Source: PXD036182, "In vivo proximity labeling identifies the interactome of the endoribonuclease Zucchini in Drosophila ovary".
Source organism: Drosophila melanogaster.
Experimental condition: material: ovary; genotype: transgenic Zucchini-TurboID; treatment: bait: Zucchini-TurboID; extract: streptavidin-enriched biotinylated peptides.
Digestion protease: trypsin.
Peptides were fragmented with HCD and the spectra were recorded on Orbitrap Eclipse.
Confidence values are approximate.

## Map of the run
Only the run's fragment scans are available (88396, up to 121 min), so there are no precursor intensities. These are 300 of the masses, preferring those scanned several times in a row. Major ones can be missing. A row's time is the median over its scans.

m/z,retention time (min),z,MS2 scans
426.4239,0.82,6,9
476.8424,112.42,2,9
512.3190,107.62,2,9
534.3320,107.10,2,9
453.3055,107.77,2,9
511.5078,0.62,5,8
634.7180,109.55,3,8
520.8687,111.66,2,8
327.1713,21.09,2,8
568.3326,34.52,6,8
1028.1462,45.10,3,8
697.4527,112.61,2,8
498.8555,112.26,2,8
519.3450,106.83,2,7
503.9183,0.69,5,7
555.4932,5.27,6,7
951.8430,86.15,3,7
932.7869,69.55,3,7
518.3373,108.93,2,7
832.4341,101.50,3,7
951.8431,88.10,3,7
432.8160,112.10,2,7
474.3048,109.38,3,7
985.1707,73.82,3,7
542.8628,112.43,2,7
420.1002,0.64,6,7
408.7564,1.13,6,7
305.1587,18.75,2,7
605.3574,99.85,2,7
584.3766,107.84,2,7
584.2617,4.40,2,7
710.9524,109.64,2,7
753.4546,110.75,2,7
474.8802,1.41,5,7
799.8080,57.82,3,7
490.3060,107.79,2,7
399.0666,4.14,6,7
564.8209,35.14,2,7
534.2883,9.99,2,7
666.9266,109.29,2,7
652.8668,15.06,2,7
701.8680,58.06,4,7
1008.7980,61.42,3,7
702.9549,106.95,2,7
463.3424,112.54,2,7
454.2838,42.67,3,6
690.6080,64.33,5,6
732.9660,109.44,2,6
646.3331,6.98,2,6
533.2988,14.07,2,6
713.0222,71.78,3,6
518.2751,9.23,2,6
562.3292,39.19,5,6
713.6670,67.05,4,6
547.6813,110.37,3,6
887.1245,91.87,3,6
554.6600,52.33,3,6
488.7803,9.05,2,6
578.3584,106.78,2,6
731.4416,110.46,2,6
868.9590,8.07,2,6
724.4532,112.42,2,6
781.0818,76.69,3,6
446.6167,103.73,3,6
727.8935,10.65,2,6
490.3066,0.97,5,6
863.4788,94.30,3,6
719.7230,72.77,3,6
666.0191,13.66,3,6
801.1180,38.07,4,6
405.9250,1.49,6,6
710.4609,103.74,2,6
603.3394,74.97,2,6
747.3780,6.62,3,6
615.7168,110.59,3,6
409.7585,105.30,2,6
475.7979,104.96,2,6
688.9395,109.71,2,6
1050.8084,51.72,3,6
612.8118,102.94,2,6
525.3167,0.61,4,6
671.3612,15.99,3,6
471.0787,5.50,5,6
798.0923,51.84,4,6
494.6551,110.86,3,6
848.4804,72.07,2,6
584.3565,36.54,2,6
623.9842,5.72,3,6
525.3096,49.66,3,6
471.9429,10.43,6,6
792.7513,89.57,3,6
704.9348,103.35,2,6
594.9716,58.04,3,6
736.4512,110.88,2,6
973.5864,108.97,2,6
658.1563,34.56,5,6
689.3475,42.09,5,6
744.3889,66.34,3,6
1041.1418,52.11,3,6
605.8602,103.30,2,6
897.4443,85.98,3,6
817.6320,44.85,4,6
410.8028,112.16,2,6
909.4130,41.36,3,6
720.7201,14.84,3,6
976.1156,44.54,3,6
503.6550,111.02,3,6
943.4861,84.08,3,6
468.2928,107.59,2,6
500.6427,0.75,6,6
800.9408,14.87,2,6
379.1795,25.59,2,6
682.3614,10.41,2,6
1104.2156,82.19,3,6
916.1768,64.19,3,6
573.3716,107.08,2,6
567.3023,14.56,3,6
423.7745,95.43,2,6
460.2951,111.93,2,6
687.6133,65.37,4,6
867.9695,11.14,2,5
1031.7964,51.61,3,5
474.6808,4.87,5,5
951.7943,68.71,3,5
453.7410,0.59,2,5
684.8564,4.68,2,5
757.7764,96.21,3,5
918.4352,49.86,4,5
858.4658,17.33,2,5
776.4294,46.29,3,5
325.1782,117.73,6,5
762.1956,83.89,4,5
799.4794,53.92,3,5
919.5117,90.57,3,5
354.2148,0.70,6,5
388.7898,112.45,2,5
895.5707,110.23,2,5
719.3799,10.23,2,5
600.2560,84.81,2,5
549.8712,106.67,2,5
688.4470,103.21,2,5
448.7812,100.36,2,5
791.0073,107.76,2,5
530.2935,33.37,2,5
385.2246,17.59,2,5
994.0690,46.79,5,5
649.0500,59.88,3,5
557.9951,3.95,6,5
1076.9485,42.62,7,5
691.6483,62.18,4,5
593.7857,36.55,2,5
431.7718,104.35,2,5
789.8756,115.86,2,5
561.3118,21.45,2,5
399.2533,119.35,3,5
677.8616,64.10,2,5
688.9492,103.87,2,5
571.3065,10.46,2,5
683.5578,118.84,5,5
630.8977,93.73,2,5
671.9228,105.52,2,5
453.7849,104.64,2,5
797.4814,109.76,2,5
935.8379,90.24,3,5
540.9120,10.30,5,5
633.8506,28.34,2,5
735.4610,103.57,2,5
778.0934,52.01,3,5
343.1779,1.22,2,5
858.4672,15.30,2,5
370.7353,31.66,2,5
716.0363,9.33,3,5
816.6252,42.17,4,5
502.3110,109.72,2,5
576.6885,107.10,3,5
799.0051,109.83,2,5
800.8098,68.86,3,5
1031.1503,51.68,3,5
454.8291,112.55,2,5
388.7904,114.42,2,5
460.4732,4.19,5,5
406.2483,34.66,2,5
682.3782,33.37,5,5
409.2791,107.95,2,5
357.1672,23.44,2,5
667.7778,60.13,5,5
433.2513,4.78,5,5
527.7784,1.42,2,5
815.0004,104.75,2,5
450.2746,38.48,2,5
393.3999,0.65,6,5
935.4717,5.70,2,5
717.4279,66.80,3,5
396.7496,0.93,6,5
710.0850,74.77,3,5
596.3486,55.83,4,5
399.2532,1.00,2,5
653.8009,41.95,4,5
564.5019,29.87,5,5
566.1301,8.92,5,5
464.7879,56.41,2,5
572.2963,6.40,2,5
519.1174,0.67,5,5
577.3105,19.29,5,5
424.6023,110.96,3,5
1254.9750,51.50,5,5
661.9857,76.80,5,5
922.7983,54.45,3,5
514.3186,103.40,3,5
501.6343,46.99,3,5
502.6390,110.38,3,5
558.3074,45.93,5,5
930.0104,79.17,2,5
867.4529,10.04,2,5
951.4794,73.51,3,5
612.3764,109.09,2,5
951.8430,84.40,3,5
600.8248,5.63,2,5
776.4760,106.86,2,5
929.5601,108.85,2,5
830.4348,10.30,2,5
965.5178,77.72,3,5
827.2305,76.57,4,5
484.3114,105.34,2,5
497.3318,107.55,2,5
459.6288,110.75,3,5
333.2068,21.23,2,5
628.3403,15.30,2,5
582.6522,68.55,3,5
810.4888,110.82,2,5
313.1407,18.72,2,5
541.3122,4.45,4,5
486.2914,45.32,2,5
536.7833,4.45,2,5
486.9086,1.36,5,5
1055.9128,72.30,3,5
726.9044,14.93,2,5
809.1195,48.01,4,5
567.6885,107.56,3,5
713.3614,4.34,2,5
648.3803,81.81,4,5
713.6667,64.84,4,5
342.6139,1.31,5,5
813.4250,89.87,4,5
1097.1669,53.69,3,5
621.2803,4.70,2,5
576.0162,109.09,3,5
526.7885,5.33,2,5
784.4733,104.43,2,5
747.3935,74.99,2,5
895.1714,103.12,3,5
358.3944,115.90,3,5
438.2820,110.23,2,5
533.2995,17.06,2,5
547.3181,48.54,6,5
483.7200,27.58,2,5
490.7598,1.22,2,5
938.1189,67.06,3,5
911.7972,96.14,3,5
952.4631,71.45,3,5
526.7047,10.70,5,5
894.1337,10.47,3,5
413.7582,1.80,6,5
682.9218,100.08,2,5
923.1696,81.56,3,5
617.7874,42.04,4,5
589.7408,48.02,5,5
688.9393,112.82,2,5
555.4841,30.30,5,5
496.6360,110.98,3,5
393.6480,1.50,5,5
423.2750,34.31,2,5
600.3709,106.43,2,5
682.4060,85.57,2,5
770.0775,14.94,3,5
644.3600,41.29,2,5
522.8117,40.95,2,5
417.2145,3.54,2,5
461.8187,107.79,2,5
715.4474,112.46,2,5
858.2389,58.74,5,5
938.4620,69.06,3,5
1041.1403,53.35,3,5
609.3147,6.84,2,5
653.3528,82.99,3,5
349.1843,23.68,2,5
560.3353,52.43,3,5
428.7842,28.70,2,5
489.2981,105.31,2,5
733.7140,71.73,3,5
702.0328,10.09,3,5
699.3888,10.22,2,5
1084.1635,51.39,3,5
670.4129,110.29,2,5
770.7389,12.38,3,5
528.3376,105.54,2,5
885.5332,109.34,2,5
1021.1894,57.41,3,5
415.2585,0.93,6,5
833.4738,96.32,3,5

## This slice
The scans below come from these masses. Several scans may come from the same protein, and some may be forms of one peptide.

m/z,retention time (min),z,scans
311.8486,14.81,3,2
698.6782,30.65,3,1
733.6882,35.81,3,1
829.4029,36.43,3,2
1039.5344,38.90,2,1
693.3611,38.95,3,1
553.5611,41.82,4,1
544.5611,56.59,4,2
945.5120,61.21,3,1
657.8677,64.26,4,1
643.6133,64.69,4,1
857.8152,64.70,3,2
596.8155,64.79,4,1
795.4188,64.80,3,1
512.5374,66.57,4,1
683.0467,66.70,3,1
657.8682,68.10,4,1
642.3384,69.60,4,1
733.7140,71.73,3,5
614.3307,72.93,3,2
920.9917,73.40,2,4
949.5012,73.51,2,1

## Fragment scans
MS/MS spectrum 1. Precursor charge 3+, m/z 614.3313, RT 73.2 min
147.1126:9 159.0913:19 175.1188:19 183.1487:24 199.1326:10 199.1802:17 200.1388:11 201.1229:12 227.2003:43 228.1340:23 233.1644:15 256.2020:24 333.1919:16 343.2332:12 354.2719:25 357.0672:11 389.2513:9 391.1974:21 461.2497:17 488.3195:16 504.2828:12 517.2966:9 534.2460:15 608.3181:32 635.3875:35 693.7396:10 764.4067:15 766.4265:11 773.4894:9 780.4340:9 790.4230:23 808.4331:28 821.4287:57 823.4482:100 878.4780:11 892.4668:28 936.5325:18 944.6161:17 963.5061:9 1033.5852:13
Annotation: 147.1126 -> y1 +K; 333.1919 -> y2 +W; 461.2497 -> y4 +GA; 608.3181 -> y5 +F; 764.4067 -> y7 +GV; 821.4287 -> y8 +G; 892.4668 -> y9 +A; 963.5061 -> y10 +A; 228.1340 -> b2 +IN; 391.1974 -> b3 +Y; 504.2828 -> b4 +L; 878.4780 -> b8; 200.1388 -> a2; 159.0913 -> Imm-W
Candidates:
  INYLIGGFAAGGVFGAWK 99%

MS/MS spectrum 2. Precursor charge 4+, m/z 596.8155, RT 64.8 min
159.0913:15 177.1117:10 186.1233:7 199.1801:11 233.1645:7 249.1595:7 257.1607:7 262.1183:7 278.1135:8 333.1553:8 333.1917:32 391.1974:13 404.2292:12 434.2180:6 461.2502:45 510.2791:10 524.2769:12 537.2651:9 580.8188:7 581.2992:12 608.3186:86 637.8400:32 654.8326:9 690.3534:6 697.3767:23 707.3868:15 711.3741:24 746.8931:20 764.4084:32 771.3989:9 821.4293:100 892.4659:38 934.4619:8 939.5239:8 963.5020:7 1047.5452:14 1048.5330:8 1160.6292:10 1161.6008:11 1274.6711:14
Relative to scan 1, this peptide measures about 543.26 Da heavier. Shared peaks include scan 1's y2, y4, y5, y7, y8, y9 and y10. Moved by the same mass: scan 1's b2 to 771.3989 (b7 here), b3 to 934.4619 (b8 here), b4 to 1047.5452 (b9 here).
Annotation: 333.1917 -> y2 +WK; 404.2292 -> y3 +A; 461.2502 -> y4 +G; 608.3186 -> y5 +F; 707.3868 -> y6 +V; 764.4084 -> y7 +G; 821.4293 -> y8 +G; 892.4659 -> y9 +A; 963.5020 -> y10 +A; 186.1233 -> b2 +GK; 771.3989 -> b7; 934.4619 -> b8 +Y; 1047.5452 -> b9 +L; 524.2769 -> b9++; 1160.6292 -> b10 +I; 580.8188 -> b10++; 1274.6711 -> b12 +GG; 637.8400 -> b12++; 711.3741 -> b13++ +F; 746.8931 -> b14++ +A; 690.3534 -> y6-NH3; 262.1183 -> internal GGF; 278.1135 -> internal NY; 333.1553 -> internal GGFA; 391.1974 -> internal INY; 159.0913 -> Imm-W
Candidates:
  GKDDKINYLIGGFAAGGVFGAWK 99%

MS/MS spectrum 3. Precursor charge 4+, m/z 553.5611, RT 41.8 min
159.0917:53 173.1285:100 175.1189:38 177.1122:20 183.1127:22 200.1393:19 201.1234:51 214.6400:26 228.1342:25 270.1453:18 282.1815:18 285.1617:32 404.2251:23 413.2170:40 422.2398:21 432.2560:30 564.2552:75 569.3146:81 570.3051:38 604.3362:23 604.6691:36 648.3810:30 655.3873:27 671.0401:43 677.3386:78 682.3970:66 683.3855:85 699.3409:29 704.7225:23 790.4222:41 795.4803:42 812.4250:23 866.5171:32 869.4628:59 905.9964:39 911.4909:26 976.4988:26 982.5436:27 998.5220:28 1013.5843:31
Annotation: 175.1189 -> y1 +R; 432.2560 -> y3 +KE; 569.3146 -> y4 +H; 285.1617 -> y4++; 682.3970 -> y5 +I; 228.1342 -> y5+++; 795.4803 -> y6 +L; 866.5171 -> y7 +A; 1013.5843 -> y8 +F; 905.9964 -> y15++; 604.3362 -> y15+++; 671.0401 -> y17+++ +SI; 704.7225 -> y18+++ +T; 201.1234 -> b2 +VT; 183.1127 -> b2-H2O; 270.1453 -> b3-H2O; 173.1285 -> a2; 604.6691 -> y15+++ isotope
Candidates:
  VTSIADRLNVEFALIHKER 99%
Probably co-isolated: RVNQAIWLLC(+57.02)TGAR, charge 3, m/z 553.30; its peaks: 404.2251 -> y4; 564.2552 -> y5; 677.3386 -> y6; 790.4222 -> y7; 976.4988 -> y8

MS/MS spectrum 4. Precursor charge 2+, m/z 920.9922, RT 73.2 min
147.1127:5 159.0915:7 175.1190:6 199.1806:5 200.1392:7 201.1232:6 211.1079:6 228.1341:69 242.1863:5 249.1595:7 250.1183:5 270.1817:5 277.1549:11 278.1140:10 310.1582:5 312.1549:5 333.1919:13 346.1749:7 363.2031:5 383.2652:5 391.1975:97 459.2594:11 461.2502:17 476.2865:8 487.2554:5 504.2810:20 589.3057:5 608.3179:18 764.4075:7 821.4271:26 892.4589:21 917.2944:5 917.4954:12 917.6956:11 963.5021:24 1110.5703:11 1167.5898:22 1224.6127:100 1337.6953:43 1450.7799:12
The same neutral mass as scan 1, in a different charge state and at about the same time. The peaks in common include that scan's y1, y2, y4, y5, y7, y8, y9 and y10.
Annotation: 147.1127 -> y1 +K; 333.1919 -> y2 +W; 461.2502 -> y4 +GA; 608.3179 -> y5 +F; 764.4075 -> y7 +GV; 821.4271 -> y8 +G; 892.4589 -> y9 +A; 963.5021 -> y10 +A; 1110.5703 -> y11 +F; 1167.5898 -> y12 +G; 1224.6127 -> y13 +G; 1337.6953 -> y14 +I; 1450.7799 -> y15 +L; 228.1341 -> b2 +IN; 391.1975 -> b3 +Y; 504.2810 -> b4 +L; 211.1079 -> b2-NH3; 487.2554 -> b4-NH3; 200.1392 -> a2; 363.2031 -> a3; 476.2865 -> a4; 249.1595 -> internal YL-CO; 250.1183 -> internal NY-CO; 277.1549 -> internal YL; 278.1140 -> internal NY; 159.0915 -> Imm-W
Candidates:
  INYLIGGFAAGGVFGAWK 99%

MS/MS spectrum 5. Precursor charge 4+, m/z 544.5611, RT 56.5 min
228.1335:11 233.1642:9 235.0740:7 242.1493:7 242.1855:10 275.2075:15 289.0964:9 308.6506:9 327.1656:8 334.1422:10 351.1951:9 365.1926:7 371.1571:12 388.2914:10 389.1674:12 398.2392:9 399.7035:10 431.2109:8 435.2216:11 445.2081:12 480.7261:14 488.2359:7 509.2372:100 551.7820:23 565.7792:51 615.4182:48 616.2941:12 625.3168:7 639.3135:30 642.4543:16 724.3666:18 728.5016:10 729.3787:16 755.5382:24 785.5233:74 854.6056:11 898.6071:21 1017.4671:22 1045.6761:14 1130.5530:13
Annotation: 275.2075 -> y2 +KK; 388.2914 -> y3 +I; 615.4182 -> y6 +AGV; 728.5016 -> y7 +I; 785.5233 -> y8 +G; 898.6071 -> y9 +L; 1045.6761 -> y10 +F; 389.1674 -> b3 +HNH; 488.2359 -> b4 +V; 616.2941 -> b6 +AG; 308.6506 -> b6++; 729.3787 -> b7 +L; 365.1926 -> b7++; 445.2081 -> b8++ +C(+57.02); 480.7261 -> b9++ +A; 1017.4671 -> b10 +G; 509.2372 -> b10++; 1130.5530 -> b11 +L; 565.7792 -> b11++; 639.3135 -> b12++ +F; 724.3666 -> b14++ +LG; 371.1571 -> b3-H2O; 228.1335 -> internal VAG; 242.1493 -> internal AGL; 242.1855 -> internal IK; 289.0964 -> internal C(+57.02)AG
Candidates:
  HNHVAGLC(+57.02)AGLFLGIAGVIKK 99%

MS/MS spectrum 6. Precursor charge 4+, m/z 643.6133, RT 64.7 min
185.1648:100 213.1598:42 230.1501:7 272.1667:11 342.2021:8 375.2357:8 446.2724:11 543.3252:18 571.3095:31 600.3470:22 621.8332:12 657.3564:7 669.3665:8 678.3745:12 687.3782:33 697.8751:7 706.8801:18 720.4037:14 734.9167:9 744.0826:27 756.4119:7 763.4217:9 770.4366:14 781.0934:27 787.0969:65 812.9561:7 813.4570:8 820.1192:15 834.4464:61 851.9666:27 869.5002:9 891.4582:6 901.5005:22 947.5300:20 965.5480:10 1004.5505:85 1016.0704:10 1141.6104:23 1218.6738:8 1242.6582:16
Annotation: 375.2357 -> y3 +ISR; 446.2724 -> y4 +A; 543.3252 -> y5 +P; 272.1667 -> y5++; 600.3470 -> y6 +G; 687.3782 -> y7 +S; 834.4464 -> y8 +F; 947.5300 -> y9 +I; 1004.5505 -> y10 +G; 1141.6104 -> y11 +H; 571.3095 -> y11++; 1242.6582 -> y12 +T; 621.8332 -> y12++; 678.3745 -> y13++ +L; 734.9167 -> y14++ +I; 851.9666 -> y16++ +YA; 901.5005 -> y17++ +V; 965.5480 -> y18++ +K; 1016.0704 -> y19++ +T; 720.4037 -> y21+++ +GA; 744.0826 -> y22+++ +A; 787.0969 -> y23+++ +E; 820.1192 -> y24+++ +V; 213.1598 -> b2 +LV; 342.2021 -> b3 +E; 770.4366 -> b8; 869.5002 -> b9 +V; 812.9561 -> b16++; 669.3665 -> y7-H2O; 185.1648 -> a2; 230.1501 -> internal TK; 813.4570 -> b16++ isotope
Candidates:
  LVEAGATKVYAILTHGIFSGPAISR 99%

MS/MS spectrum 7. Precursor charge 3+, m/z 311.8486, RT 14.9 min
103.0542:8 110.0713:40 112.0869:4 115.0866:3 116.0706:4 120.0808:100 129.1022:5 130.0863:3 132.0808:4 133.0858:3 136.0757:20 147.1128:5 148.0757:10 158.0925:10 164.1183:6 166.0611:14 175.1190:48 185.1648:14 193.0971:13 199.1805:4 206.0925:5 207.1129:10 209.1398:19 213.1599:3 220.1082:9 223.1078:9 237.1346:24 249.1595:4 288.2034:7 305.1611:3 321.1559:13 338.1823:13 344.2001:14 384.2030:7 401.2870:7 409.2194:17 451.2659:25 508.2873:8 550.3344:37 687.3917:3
Annotation: 175.1190 -> y1 +R; 338.1823 -> y2 +Y; 451.2659 -> y3 +I; 550.3344 -> y4 +V; 687.3917 -> y5 +H; 344.2001 -> y5++; 384.2030 -> b3 +FVH; 158.0925 -> y1-NH3; 321.1559 -> y2-NH3; 185.1648 -> internal VI-CO; 209.1398 -> internal VH-CO; 213.1599 -> internal VI; 237.1346 -> internal VH; 110.0713 -> Imm-H; 112.0869 -> Imm-R-NH3; 120.0808 -> Imm-F; 136.0757 -> Imm-Y
Candidates:
  FVHVIYR 99%

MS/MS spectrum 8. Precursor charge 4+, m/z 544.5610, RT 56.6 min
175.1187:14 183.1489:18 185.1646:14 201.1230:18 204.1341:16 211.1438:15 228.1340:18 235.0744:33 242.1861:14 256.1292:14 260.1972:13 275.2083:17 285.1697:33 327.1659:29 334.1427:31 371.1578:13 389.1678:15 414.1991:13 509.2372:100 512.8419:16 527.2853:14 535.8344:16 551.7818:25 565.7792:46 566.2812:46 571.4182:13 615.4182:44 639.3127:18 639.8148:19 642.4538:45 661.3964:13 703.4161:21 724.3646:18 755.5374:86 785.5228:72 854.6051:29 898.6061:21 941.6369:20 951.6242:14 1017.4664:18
The same precursor as scan 5 and at about the same time. Shared peaks include scan 5's b10++, b11++, b12++, b14++, y2, y6, y8 and y9.
Annotation: 275.2083 -> y2 +KK; 615.4182 -> y6; 785.5228 -> y8 +GI; 898.6061 -> y9 +L; 389.1678 -> b3 +HNH; 1017.4664 -> b10; 509.2372 -> b10++; 565.7792 -> b11++ +L; 639.3127 -> b12++ +F; 724.3646 -> b14++ +LG; 371.1578 -> b3-H2O; 228.1340 -> internal VAG; 566.2812 -> b11++ isotope; 639.8148 -> b12++ isotope
Candidates:
  HNHVAGLC(+57.02)AGLFLGIAGVIKK 90%

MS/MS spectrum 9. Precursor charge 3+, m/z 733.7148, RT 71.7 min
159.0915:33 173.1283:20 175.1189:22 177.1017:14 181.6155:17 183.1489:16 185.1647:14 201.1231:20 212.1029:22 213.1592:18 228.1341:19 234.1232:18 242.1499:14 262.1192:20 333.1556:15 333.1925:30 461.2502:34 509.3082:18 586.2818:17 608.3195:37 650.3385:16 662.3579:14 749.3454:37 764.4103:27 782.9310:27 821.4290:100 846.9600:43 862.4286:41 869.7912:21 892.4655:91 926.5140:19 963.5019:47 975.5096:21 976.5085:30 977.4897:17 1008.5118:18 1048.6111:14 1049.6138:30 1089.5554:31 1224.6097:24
Against scan 2, the neutral mass is about 185.11 Da lighter. Recurring here: that scan's y2, y4, y5, y7, y8, y9 and y10. Shifted by that mass: scan 2's b7 to 586.2818 (b5 here), b8 to 749.3454 (b6 here), b9 to 862.4286 (b7 here), b10 to 975.5096 (b8 here), b12 to 1089.5554 (b10 here).
Annotation: 333.1925 -> y2 +WK; 461.2502 -> y4 +GA; 608.3195 -> y5 +F; 764.4103 -> y7 +GV; 821.4290 -> y8 +G; 892.4655 -> y9 +A; 963.5019 -> y10 +A; 1224.6097 -> y13 +GGF; 586.2818 -> b5; 749.3454 -> b6 +Y; 862.4286 -> b7 +L; 975.5096 -> b8 +I; 1089.5554 -> b10 +GG; 228.1341 -> internal IN; 262.1192 -> internal GGF; 333.1556 -> internal GGFA; 159.0915 -> Imm-W
Candidates:
  DDKINYLIGGFAAGGVFGAWK 99%

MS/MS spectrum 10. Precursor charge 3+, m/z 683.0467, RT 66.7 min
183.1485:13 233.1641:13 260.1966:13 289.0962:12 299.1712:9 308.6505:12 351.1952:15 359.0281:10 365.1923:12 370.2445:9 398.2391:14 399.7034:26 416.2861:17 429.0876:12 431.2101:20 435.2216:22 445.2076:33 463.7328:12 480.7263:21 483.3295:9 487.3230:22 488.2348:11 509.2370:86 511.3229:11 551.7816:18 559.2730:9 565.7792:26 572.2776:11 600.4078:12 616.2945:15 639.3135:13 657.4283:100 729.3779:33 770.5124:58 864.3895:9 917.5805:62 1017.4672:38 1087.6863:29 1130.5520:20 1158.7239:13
Against scan 8, the neutral mass is about 128.10 Da lighter. The peaks in common include scan 8's b10, b10++, b11++ and b12++. Shifted by that mass: that scan's y6 to 487.3230 (y5 here), y8 to 657.4283 (y7 here), y9 to 770.5124 (y8 here).
Annotation: 260.1966 -> y2 +IK; 416.2861 -> y4 +GV; 487.3230 -> y5 +A; 600.4078 -> y6 +I; 657.4283 -> y7 +G; 770.5124 -> y8 +L; 917.5805 -> y9 +F; 1087.6863 -> y11 +GL; 1158.7239 -> y12 +A; 488.2348 -> b4; 559.2730 -> b5 +A; 616.2945 -> b6 +G; 308.6505 -> b6++; 729.3779 -> b7 +L; 365.1923 -> b7++; 445.2076 -> b8++ +C(+57.02); 480.7263 -> b9++ +A; 1017.4672 -> b10 +G; 509.2370 -> b10++; 1130.5520 -> b11 +L; 565.7792 -> b11++; 639.3135 -> b12++ +F; 289.0962 -> internal C(+57.02)AG; 299.1712 -> internal GIAG
Candidates:
  HNHVAGLC(+57.02)AGLFLGIAGVIK 99%

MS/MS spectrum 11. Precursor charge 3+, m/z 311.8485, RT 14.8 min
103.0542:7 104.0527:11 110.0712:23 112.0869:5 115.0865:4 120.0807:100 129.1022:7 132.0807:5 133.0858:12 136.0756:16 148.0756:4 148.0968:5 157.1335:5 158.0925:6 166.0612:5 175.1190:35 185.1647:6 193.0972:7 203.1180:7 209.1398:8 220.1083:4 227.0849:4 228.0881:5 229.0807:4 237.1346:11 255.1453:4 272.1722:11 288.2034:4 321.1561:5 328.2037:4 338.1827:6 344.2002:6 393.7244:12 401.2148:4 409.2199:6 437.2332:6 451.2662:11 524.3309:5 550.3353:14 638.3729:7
The same precursor as scan 7 and at about the same time. Recurring here: scan 7's y1, y2, y3, y4 and y5++.
Annotation: 175.1190 -> y1 +R; 338.1827 -> y2 +Y; 451.2662 -> y3 +I; 550.3353 -> y4 +V; 344.2002 -> y5++ +H; 158.0925 -> y1-NH3; 321.1561 -> y2-NH3; 209.1398 -> internal VH-CO; 237.1346 -> internal VH; 110.0712 -> Imm-H; 112.0869 -> Imm-R-NH3; 120.0807 -> Imm-F; 136.0756 -> Imm-Y
Candidates:
  FVHVIYR 99%

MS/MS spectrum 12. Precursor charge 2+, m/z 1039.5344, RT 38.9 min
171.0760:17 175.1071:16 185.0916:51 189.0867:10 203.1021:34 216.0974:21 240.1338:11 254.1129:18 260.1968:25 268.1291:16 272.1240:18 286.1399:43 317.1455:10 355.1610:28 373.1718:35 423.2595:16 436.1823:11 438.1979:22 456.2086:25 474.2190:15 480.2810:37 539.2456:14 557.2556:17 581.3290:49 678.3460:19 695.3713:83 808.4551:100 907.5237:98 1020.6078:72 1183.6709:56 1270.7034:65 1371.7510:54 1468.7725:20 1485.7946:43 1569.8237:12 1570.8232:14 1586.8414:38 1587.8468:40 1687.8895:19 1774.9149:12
Annotation: 260.1968 -> y2 +LK; 423.2595 -> y3 +Y; 480.2810 -> y4 +G; 581.3290 -> y5 +T; 695.3713 -> y6 +N; 808.4551 -> y7 +L; 907.5237 -> y8 +V; 1020.6078 -> y9 +I; 1183.6709 -> y10 +Y; 1270.7034 -> y11 +S; 1371.7510 -> y12 +T; 1485.7946 -> y13 +N; 1586.8414 -> y14 +T; 1687.8895 -> y15 +T; 1774.9149 -> y16 +S; 203.1021 -> b2 +TT; 678.3460 -> y6-NH3; 1468.7725 -> y13-NH3; 1569.8237 -> y14-NH3; 185.0916 -> b2-H2O; 286.1399 -> b3-H2O; 373.1718 -> b4-H2O; 474.2190 -> b5-H2O; 175.1071 -> a2; 171.0760 -> internal TS-H2O; 189.0867 -> internal TS; 216.0974 -> internal TN; 317.1455 -> internal TTN; 436.1823 -> internal NTGY; 1570.8232 -> y14-NH3 isotope; 1587.8468 -> y14 isotope
Candidates:
  TTTSTTNTSYIVLNTGYLK 99%

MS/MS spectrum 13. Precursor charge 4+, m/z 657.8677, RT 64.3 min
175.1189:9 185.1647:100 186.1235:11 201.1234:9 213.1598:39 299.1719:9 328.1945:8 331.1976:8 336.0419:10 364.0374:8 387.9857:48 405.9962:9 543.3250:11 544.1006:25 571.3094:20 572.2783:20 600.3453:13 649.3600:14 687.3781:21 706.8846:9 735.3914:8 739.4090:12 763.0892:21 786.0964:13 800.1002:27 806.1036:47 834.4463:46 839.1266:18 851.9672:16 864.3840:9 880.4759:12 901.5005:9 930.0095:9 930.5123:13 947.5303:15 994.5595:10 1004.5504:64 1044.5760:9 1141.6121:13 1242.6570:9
Against scan 6, the neutral mass is about 57.02 Da heavier. Recurring here: scan 6's y8, y9, y10, y11, y11++, y12, y16++ and y17++. Shifted by that mass, divided by the ion's charge: scan 6's y19++ to 1044.5760, y21+++ to 739.4090, y22+++ to 763.0892, y23+++ to 806.1036, y24+++ to 839.1266.
Annotation: 175.1189 -> y1 +R; 543.3250 -> y5; 600.3453 -> y6 +G; 687.3781 -> y7 +S; 834.4463 -> y8 +F; 947.5303 -> y9 +I; 1004.5504 -> y10 +G; 1141.6121 -> y11 +H; 571.3094 -> y11++; 1242.6570 -> y12 +T; 851.9672 -> y16++; 901.5005 -> y17++ +V; 1044.5760 -> y19++ +TK(+57.02); 739.4090 -> y21+++ +GA; 763.0892 -> y22+++ +A; 806.1036 -> y23+++ +E; 839.1266 -> y24+++ +V; 213.1598 -> b2 +LV; 930.5123 -> y9-NH3; 185.1647 -> a2; 201.1234 -> internal IS
Candidates:
  LVEAGATK(+57.02)VYAILTHGIFSGPAISR 60%

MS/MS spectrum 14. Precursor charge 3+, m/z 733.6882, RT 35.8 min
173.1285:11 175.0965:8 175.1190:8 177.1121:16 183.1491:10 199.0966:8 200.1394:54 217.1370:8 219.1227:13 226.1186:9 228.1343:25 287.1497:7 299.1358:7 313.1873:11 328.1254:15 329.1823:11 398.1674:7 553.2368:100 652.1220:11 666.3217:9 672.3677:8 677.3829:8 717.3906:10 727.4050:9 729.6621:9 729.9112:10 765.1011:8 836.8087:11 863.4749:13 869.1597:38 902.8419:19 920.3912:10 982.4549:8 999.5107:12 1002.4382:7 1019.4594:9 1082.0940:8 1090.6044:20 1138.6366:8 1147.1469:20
Annotation: 328.1254 -> y3 +DGH; 553.2368 -> y5 +PQ; 666.3217 -> y6 +I; 982.4549 -> y9 +TNT; 228.1343 -> b2 +IN; 920.3912 -> b8; 1019.4594 -> b9 +V; 1002.4382 -> b9-NH3; 200.1394 -> a2; 226.1186 -> internal PQ; 329.1823 -> internal NTI; 398.1674 -> internal PQDG
Candidates:
  INNAC(+57.02)FEAVVVTNTIPQDGH 90%

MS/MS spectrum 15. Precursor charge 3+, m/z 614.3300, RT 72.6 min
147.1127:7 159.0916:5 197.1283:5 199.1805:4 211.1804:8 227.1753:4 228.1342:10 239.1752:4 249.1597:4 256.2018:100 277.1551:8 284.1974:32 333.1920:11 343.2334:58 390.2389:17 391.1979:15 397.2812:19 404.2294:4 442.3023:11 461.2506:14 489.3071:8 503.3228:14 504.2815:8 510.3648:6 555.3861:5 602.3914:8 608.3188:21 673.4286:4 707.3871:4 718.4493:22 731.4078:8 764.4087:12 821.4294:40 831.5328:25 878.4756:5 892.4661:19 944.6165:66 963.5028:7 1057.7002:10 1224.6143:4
The same neutral mass as scan 4, in a different charge state. Shared peaks include that scan's y2, y4, y5, y7, y8, y9, y10 and y13.
Annotation: 147.1127 -> y1 +K; 333.1920 -> y2 +W; 404.2294 -> y3 +A; 461.2506 -> y4 +G; 608.3188 -> y5 +F; 707.3871 -> y6 +V; 764.4087 -> y7 +G; 821.4294 -> y8 +G; 892.4661 -> y9 +A; 963.5028 -> y10 +A; 1224.6143 -> y13 +GGF; 228.1342 -> b2 +IN; 391.1979 -> b3 +Y; 504.2815 -> b4 +L; 731.4078 -> b7 +IGG; 878.4756 -> b8 +F; 284.1974 -> internal LIG; 390.2389 -> internal YLI; 159.0916 -> Imm-W
Candidates:
  INYLIGGFAAGGVFGAWK 99%

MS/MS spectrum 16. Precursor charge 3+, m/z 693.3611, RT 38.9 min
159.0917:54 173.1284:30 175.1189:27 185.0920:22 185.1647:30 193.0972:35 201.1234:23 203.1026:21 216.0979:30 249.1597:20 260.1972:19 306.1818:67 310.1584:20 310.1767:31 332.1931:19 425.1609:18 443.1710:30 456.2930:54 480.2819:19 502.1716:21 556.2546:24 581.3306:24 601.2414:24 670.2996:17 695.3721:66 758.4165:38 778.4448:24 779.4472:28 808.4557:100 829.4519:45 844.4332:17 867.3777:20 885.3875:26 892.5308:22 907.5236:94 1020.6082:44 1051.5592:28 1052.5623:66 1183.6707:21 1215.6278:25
The same neutral mass as scan 12, in a different charge state and at about the same time. Shared peaks include scan 12's y2, y4, y5, y6, y7, y8, y9 and y10.
Annotation: 260.1972 -> y2 +LK; 480.2819 -> y4 +GY; 581.3306 -> y5 +T; 695.3721 -> y6 +N; 808.4557 -> y7 +L; 907.5236 -> y8 +V; 1020.6082 -> y9 +I; 1183.6707 -> y10 +Y; 203.1026 -> b2 +TT; 185.0920 -> b2-H2O
Candidates:
  TTTSTTNTSYIVLNTGYLK 99%

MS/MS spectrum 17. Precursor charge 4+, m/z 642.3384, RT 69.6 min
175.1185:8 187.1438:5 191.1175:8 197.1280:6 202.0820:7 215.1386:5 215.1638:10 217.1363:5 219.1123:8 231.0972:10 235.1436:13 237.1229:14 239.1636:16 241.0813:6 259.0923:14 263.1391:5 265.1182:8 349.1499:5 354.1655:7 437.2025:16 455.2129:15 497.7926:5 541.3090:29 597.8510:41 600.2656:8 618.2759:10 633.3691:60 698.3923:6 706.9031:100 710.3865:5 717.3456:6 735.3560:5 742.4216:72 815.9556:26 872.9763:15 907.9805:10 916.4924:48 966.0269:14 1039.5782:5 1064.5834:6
Annotation: 175.1185 -> y1 +R; 497.7926 -> y8++; 541.3090 -> y9++ +S; 597.8510 -> y10++ +I; 633.3691 -> y11++ +A; 706.9031 -> y12++ +F; 742.4216 -> y13++ +A; 815.9556 -> y14++ +F; 872.9763 -> y15++ +N; 916.4924 -> y16++ +S; 966.0269 -> y17++ +V; 259.0923 -> b2 +EE; 735.3560 -> b6; 1064.5834 -> y9-NH3; 698.3923 -> y12-NH3++; 907.9805 -> y16-NH3++; 241.0813 -> b2-H2O; 354.1655 -> b3-H2O; 455.2129 -> b4-H2O; 618.2759 -> b5-H2O; 717.3456 -> b6-H2O; 231.0972 -> a2; 187.1438 -> internal LT-CO; 191.1175 -> internal FA-CO; 197.1280 -> internal LT-H2O; 202.0820 -> internal SN; 215.1386 -> internal LT; 219.1123 -> internal FA; 235.1436 -> internal YV-CO; 237.1229 -> internal TY-CO; 263.1391 -> internal YV; 265.1182 -> internal TY; 349.1499 -> internal SNF
Candidates:
  EELTYVSNFAFAISSYTRKLAR 99%

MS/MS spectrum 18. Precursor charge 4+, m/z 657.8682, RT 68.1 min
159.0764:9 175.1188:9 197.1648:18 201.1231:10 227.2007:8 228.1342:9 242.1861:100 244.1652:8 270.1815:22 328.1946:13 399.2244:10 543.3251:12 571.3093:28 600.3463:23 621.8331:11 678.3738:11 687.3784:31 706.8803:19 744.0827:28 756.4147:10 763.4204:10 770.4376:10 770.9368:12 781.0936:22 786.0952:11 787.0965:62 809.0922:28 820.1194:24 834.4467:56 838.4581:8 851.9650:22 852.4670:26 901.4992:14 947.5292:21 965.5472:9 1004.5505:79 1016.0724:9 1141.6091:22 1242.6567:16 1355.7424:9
Compared with scan 6, the neutral mass is about 57.02 Da heavier. Shared peaks include scan 6's y13++, y16++, y17++, y18++, y19++, y22+++, y23+++ and y24+++. Moved by the same mass: that scan's b2 to 270.1815, b3 to 399.2244.
Annotation: 175.1188 -> y1 +R; 543.3251 -> y5; 600.3463 -> y6 +G; 687.3784 -> y7 +S; 834.4467 -> y8 +F; 947.5292 -> y9 +I; 1004.5505 -> y10 +G; 1141.6091 -> y11 +H; 571.3093 -> y11++; 1242.6567 -> y12 +T; 621.8331 -> y12++; 1355.7424 -> y13 +L; 678.3738 -> y13++; 770.4376 -> y15++ +AI; 851.9650 -> y16++ +Y; 901.4992 -> y17++ +V; 965.5472 -> y18++ +K; 1016.0724 -> y19++ +T; 744.0827 -> y22+++ +AGA; 787.0965 -> y23+++ +E; 820.1194 -> y24+++ +V; 270.1815 -> b2 +(+57.02)-LV; 399.2244 -> b3 +E; 242.1861 -> a2; 201.1231 -> internal IS; 770.9368 -> y15++ isotope; 852.4670 -> y16++ isotope
Candidates:
  (+57.02)-LVEAGATKVYAILTHGIFSGPAISR 80%

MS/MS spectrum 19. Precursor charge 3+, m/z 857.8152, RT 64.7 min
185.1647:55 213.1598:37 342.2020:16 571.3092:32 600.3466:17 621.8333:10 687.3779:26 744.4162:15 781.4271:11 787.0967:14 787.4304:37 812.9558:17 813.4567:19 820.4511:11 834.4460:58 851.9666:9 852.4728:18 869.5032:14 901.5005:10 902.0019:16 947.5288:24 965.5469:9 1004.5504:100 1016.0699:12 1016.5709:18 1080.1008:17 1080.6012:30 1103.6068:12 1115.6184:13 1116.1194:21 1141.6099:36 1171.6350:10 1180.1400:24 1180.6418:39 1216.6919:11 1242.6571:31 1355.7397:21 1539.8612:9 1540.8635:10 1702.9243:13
The same neutral mass as scan 6, in a different charge state and at about the same time. Shared peaks include scan 6's y11++, y12, y12++, y16++, y17++, y18++, y19++ and y23+++.
Annotation: 600.3466 -> y6; 687.3779 -> y7 +S; 834.4460 -> y8 +F; 947.5288 -> y9 +I; 1004.5504 -> y10 +G; 1141.6099 -> y11 +H; 571.3092 -> y11++; 1242.6571 -> y12 +T; 621.8333 -> y12++; 1355.7397 -> y13 +L; 1539.8612 -> y15 +AI; 1702.9243 -> y16 +Y; 851.9666 -> y16++; 901.5005 -> y17++ +V; 965.5469 -> y18++ +K; 1016.0699 -> y19++ +T; 1080.1008 -> y21++ +GA; 1115.6184 -> y22++ +A; 1180.1400 -> y23++ +E; 787.0967 -> y23+++; 213.1598 -> b2 +LV; 342.2020 -> b3 +E; 869.5032 -> b9; 1103.6068 -> b11 +YA; 1216.6919 -> b12 +I; 812.9558 -> b16++; 1171.6350 -> y23-NH3++; 185.1647 -> a2; 787.4304 -> y23+++ isotope; 813.4567 -> b16++ isotope; 852.4728 -> y16++ isotope; 902.0019 -> y17++ isotope; 1016.5709 -> y19++ isotope; 1080.6012 -> y21++ isotope; 1116.1194 -> y22++ isotope; 1180.6418 -> y23++ isotope; 1540.8635 -> y15 isotope
Candidates:
  LVEAGATKVYAILTHGIFSGPAISR 99%

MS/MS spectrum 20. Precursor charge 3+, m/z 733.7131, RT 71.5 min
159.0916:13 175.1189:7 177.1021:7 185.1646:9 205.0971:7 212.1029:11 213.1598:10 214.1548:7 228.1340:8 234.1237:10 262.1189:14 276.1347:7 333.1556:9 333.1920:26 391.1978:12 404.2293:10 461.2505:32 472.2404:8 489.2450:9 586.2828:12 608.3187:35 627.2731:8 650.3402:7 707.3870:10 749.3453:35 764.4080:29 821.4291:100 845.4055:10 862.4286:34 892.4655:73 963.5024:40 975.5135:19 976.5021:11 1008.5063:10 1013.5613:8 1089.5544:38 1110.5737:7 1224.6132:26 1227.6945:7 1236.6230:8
Same precursor as scan 9 and at about the same time. Shared peaks include that scan's y2, y4, y5, y7, y8, y9, y10 and y13.
Annotation: 333.1920 -> y2 +WK; 404.2293 -> y3 +A; 461.2505 -> y4 +G; 608.3187 -> y5 +F; 707.3870 -> y6 +V; 764.4080 -> y7 +G; 821.4291 -> y8 +G; 892.4655 -> y9 +A; 963.5024 -> y10 +A; 1110.5737 -> y11 +F; 1224.6132 -> y13 +GG; 472.2404 -> b4; 586.2828 -> b5 +N; 749.3453 -> b6 +Y; 862.4286 -> b7 +L; 975.5135 -> b8 +I; 1089.5544 -> b10 +GG; 1236.6230 -> b11 +F; 845.4055 -> b7-NH3; 177.1021 -> internal GF-CO; 205.0971 -> internal GF; 228.1340 -> internal IN; 262.1189 -> internal GGF; 276.1347 -> internal GFA; 333.1556 -> internal GGFA; 391.1978 -> internal INY; 159.0916 -> Imm-W
Candidates:
  DDKINYLIGGFAAGGVFGAWK 99%

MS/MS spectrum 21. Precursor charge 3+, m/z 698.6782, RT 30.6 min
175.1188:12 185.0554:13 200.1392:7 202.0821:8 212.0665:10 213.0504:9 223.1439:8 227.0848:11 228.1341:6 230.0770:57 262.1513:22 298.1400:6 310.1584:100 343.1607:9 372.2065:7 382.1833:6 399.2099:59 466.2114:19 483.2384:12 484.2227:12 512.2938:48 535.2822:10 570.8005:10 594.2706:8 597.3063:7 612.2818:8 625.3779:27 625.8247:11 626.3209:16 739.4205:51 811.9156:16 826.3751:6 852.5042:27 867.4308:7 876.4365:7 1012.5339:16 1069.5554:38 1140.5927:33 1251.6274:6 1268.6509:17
Annotation: 175.1188 -> y1 +R; 262.1513 -> y2 +S; 399.2099 -> y3 +H; 512.2938 -> y4 +I; 625.3779 -> y5 +L; 739.4205 -> y6 +N; 852.5042 -> y7 +L; 1012.5339 -> y8 +C(+57.02); 1069.5554 -> y9 +G; 535.2822 -> y9++; 1140.5927 -> y10 +A; 570.8005 -> y10++; 1268.6509 -> y11 +Q; 811.9156 -> y12++ +K(+226.08); 876.4365 -> y13++ +E; 230.0770 -> b2 +DN; 343.1607 -> b3 +L; 826.3751 -> b5 +EK(+226.08); 382.1833 -> y3-NH3; 1251.6274 -> y11-NH3; 625.8247 -> y11-H2O++; 626.3209 -> y11-NH3++; 867.4308 -> y13-H2O++; 212.0665 -> b2-H2O; 213.0504 -> b2-NH3; 202.0821 -> a2; 200.1392 -> internal NL-CO; 228.1341 -> internal NL; 466.2114 -> internal EK(+226.08)-H2O; 483.2384 -> internal K(+226.08)Q; 484.2227 -> internal EK(+226.08); 594.2706 -> internal EK(+226.08)Q-H2O; 597.3063 -> internal LEK(+226.08); 612.2818 -> internal EK(+226.08)Q
Candidates:
  DNLEK(+226.08)QAGC(+57.02)LNLIHSR 90%

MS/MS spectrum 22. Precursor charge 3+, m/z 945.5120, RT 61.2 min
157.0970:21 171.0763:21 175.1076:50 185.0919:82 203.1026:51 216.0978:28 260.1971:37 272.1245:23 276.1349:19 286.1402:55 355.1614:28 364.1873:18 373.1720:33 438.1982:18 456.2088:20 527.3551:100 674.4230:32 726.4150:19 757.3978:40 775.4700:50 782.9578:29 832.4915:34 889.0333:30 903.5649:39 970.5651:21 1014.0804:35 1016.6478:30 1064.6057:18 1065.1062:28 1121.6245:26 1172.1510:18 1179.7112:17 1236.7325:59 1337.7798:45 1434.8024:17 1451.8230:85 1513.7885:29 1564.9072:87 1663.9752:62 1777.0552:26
Relative to scan 16, the neutral mass is about 756.45 Da heavier. Recurring here: that scan's b2 and y2. Moved by the same mass: that scan's y4 to 1236.7325 (y11 here), y5 to 1337.7798 (y12 here), y6 to 1451.8230 (y13 here), y7 to 1564.9072 (y14 here), y8 to 1663.9752 (y15 here).
Annotation: 260.1971 -> y2 +LK; 527.3551 -> y5 +PGI; 674.4230 -> y6 +F; 775.4700 -> y7 +T; 903.5649 -> y8 +K; 1016.6478 -> y9 +L; 1179.7112 -> y10 +Y; 1236.7325 -> y11 +G; 1337.7798 -> y12 +T; 1451.8230 -> y13 +N; 726.4150 -> y13++; 1564.9072 -> y14 +L; 782.9578 -> y14++; 1663.9752 -> y15 +V; 832.4915 -> y15++; 1777.0552 -> y16 +I; 889.0333 -> y16++; 970.5651 -> y17++ +Y; 1014.0804 -> y18++ +S; 1064.6057 -> y19++ +T; 1121.6245 -> y20++ +N; 1172.1510 -> y21++ +T; 203.1026 -> b2 +TT; 1434.8024 -> y13-NH3; 185.0919 -> b2-H2O; 286.1402 -> b3-H2O; 373.1720 -> b4-H2O; 175.1076 -> a2; 216.0978 -> internal TN; 364.1873 -> internal SYI; 1065.1062 -> y19++ isotope
Candidates:
  TTTSTTNTSYIVLNTGYLKTFPGILK 99%

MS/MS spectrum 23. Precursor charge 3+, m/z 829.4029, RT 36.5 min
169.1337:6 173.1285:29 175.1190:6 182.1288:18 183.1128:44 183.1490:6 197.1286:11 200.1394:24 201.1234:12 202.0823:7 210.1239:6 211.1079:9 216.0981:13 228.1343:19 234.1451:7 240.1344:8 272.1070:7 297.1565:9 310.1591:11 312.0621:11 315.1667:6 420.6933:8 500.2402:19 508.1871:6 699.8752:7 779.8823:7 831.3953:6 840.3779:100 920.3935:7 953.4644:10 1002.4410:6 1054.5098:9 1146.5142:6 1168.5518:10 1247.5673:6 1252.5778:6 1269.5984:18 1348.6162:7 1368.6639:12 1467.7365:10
Relative to scan 14, this peptide measures about 287.14 Da heavier. Shared peaks include scan 14's b2 and b8. Moved by the same mass: scan 14's y5 to 840.3779 (y7 here), y6 to 953.4644 (y8 here), y9 to 1269.5984 (y11 here).
Annotation: 175.1190 -> y1 +R; 500.2402 -> y4 +GHM; 840.3779 -> y7 +PQD; 420.6933 -> y7++; 953.4644 -> y8 +I; 1054.5098 -> y9 +T; 1168.5518 -> y10 +N; 1269.5984 -> y11 +T; 1368.6639 -> y12 +V; 1467.7365 -> y13 +V; 228.1343 -> b2 +IN; 920.3935 -> b8; 1252.5778 -> y11-NH3; 210.1239 -> b2-H2O; 211.1079 -> b2-NH3; 1002.4410 -> b9-NH3; 200.1394 -> a2; 173.1285 -> internal VT-CO; 183.1128 -> internal VT-H2O; 201.1234 -> internal VT; 216.0981 -> internal TN; 297.1565 -> internal VTN-H2O; 315.1667 -> internal VTN; 508.1871 -> internal AC(+57.02)FE
Candidates:
  INNAC(+57.02)FEAVVVTNTIPQDGHMR 99%

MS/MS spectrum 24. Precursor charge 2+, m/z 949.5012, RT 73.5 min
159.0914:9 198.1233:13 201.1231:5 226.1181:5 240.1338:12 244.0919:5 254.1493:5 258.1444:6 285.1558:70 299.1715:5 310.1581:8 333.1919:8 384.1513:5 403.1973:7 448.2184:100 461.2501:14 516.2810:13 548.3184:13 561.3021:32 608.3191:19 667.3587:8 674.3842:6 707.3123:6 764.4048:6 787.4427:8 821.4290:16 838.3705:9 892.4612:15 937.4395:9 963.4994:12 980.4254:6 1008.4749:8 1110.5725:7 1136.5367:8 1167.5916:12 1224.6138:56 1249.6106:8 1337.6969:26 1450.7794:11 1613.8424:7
Relative to scan 1, this peptide measures about 57.02 Da heavier. The peaks in common include that scan's y2, y4, y5, y7, y8, y9 and y10. Shifted by that mass: scan 1's b2 to 285.1558, b3 to 448.2184, b4 to 561.3021.
Annotation: 333.1919 -> y2 +WK; 461.2501 -> y4 +GA; 608.3191 -> y5 +F; 764.4048 -> y7 +GV; 821.4290 -> y8 +G; 892.4612 -> y9 +A; 963.4994 -> y10 +A; 1110.5725 -> y11 +F; 1167.5916 -> y12 +G; 1224.6138 -> y13 +G; 1337.6969 -> y14 +I; 1450.7794 -> y15 +L; 1613.8424 -> y16 +Y; 285.1558 -> b2 +(+57.02)-IN; 448.2184 -> b3 +Y; 561.3021 -> b4 +L; 674.3842 -> b5 +I; 159.0914 -> Imm-W
Candidates:
  (+57.02)-INYLIGGFAAGGVFGAWK 70%

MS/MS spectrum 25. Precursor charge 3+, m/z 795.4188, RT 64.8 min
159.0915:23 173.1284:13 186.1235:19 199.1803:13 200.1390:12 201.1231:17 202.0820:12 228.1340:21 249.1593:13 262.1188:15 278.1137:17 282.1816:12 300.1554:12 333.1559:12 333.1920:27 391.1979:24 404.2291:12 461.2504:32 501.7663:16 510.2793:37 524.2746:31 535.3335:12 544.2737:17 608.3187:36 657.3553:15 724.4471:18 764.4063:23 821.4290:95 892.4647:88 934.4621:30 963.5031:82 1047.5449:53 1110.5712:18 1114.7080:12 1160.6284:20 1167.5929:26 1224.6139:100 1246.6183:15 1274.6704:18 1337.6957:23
The same neutral mass as scan 2, at another charge and at about the same time. Shared peaks include scan 2's y2, y3, y4, y5, y7, y8, y9 and y10.
Annotation: 333.1920 -> y2 +WK; 404.2291 -> y3 +A; 461.2504 -> y4 +G; 608.3187 -> y5 +F; 764.4063 -> y7 +GV; 821.4290 -> y8 +G; 892.4647 -> y9 +A; 963.5031 -> y10 +A; 1110.5712 -> y11 +F; 1167.5929 -> y12 +G; 1224.6139 -> y13 +G; 1337.6957 -> y14 +I; 186.1235 -> b2 +GK; 544.2737 -> b5 +DDK; 657.3553 -> b6 +I; 934.4621 -> b8 +NY; 1047.5449 -> b9 +L; 524.2746 -> b9++; 1160.6284 -> b10 +I; 1274.6704 -> b12 +GG; 200.1390 -> internal IN-CO; 228.1340 -> internal IN; 262.1188 -> internal GGF; 278.1137 -> internal NY; 333.1559 -> internal GGFA; 391.1979 -> internal INY; 159.0915 -> Imm-W
Candidates:
  GKDDKINYLIGGFAAGGVFGAWK 99%

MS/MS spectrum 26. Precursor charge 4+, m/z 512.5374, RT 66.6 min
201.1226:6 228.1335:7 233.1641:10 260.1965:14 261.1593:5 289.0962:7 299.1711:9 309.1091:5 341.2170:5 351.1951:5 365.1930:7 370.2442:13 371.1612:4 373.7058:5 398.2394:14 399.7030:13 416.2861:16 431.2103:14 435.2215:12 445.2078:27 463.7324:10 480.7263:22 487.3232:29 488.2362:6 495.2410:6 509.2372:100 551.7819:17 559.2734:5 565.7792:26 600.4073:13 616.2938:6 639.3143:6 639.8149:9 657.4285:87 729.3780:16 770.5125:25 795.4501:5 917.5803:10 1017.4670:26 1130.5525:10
The same neutral mass as scan 10, in a different charge state and at about the same time. Shared peaks include scan 10's b12++, y2, y4, y5, y6, y7, y8 and y9.
Annotation: 260.1965 -> y2 +IK; 416.2861 -> y4 +GV; 487.3232 -> y5 +A; 600.4073 -> y6 +I; 657.4285 -> y7 +G; 770.5125 -> y8 +L; 917.5803 -> y9 +F; 488.2362 -> b4; 559.2734 -> b5 +A; 616.2938 -> b6 +G; 729.3780 -> b7 +L; 365.1930 -> b7++; 445.2078 -> b8++ +C(+57.02); 480.7263 -> b9++ +A; 1017.4670 -> b10 +G; 509.2372 -> b10++; 1130.5525 -> b11 +L; 565.7792 -> b11++; 639.3143 -> b12++ +F; 371.1612 -> b3-H2O; 228.1335 -> internal VAG; 233.1641 -> internal LF-CO; 261.1593 -> internal LF; 289.0962 -> internal C(+57.02)AG; 299.1711 -> internal GIAG; 341.2170 -> internal VAGL; 639.8149 -> b12++ isotope
Candidates:
  HNHVAGLC(+57.02)AGLFLGIAGVIK 99%

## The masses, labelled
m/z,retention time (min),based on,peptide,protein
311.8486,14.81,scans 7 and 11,FVHVIYR,Acph-1
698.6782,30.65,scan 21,DNLEK(+226.08)QAGC(+57.02)LNLIHSR,Prps
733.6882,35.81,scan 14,INNAC(+57.02)FEAVVVTNTIPQDGH,Prps
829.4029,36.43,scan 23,INNAC(+57.02)FEAVVVTNTIPQDGHMR,Prps
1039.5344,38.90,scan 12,TTTSTTNTSYIVLNTGYLK,LD04844p (Q9VYX8)
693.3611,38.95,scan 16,TTTSTTNTSYIVLNTGYLK,LD04844p (Q9VYX8)
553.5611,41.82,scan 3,VTSIADRLNVEFALIHKER,Prps
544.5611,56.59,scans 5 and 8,HNHVAGLC(+57.02)AGLFLGIAGVIKK,ND-B14.7
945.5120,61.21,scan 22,TTTSTTNTSYIVLNTGYLKTFPGILK,LD04844p (Q9VYX8)
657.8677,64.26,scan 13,LVEAGATK(+57.02)VYAILTHGIFSGPAISR (uncertain),"Prps, if the peptide is right"
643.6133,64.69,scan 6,LVEAGATKVYAILTHGIFSGPAISR,Prps
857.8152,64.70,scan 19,LVEAGATKVYAILTHGIFSGPAISR,Prps
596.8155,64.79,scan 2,GKDDKINYLIGGFAAGGVFGAWK,ND-B14.7
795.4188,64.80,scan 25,GKDDKINYLIGGFAAGGVFGAWK,ND-B14.7
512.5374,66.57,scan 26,HNHVAGLC(+57.02)AGLFLGIAGVIK,ND-B14.7
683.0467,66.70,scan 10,HNHVAGLC(+57.02)AGLFLGIAGVIK,ND-B14.7
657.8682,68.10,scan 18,(+57.02)-LVEAGATKVYAILTHGIFSGPAISR (uncertain),"Prps, if the peptide is right"
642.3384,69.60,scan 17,EELTYVSNFAFAISSYTRKLAR,Acph-1
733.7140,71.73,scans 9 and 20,DDKINYLIGGFAAGGVFGAWK,ND-B14.7
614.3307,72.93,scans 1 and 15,INYLIGGFAAGGVFGAWK,ND-B14.7
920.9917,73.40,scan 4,INYLIGGFAAGGVFGAWK,ND-B14.7
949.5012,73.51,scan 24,(+57.02)-INYLIGGFAAGGVFGAWK (uncertain),"ND-B14.7, if the peptide is right"

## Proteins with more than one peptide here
- Scans 1, 2, 4, 5, 8, 9, 10, 15, 20, 25 and 26: 5 peptides of NADH dehydrogenase [ubiquinone] 1 alpha subcomplex subunit 11 (ND-B14.7, Q7JYH3). These scans cover residues 82-125 of its 170 residues. Scan 24 may belong here too.
- Scans 3, 6, 14, 19, 21 and 23: 5 peptides of ribose-phosphate diphosphokinase (Prps, Q9VT33). These scans cover residues 32-47, 248-266 and 306-352 of its 388 residues. Scans 13 and 18 may belong here too.
- Scans 7, 11 and 17: 2 peptides of acid phosphatase (Acph-1, Q8I0P9). These scans cover residues 67-73 and 263-284 of its 455 residues.
- Scans 12, 16 and 22: 2 peptides of LD04844p (Dmel\CG1572, Q9VYX8). These scans cover residues 10-35 of its 160 residues.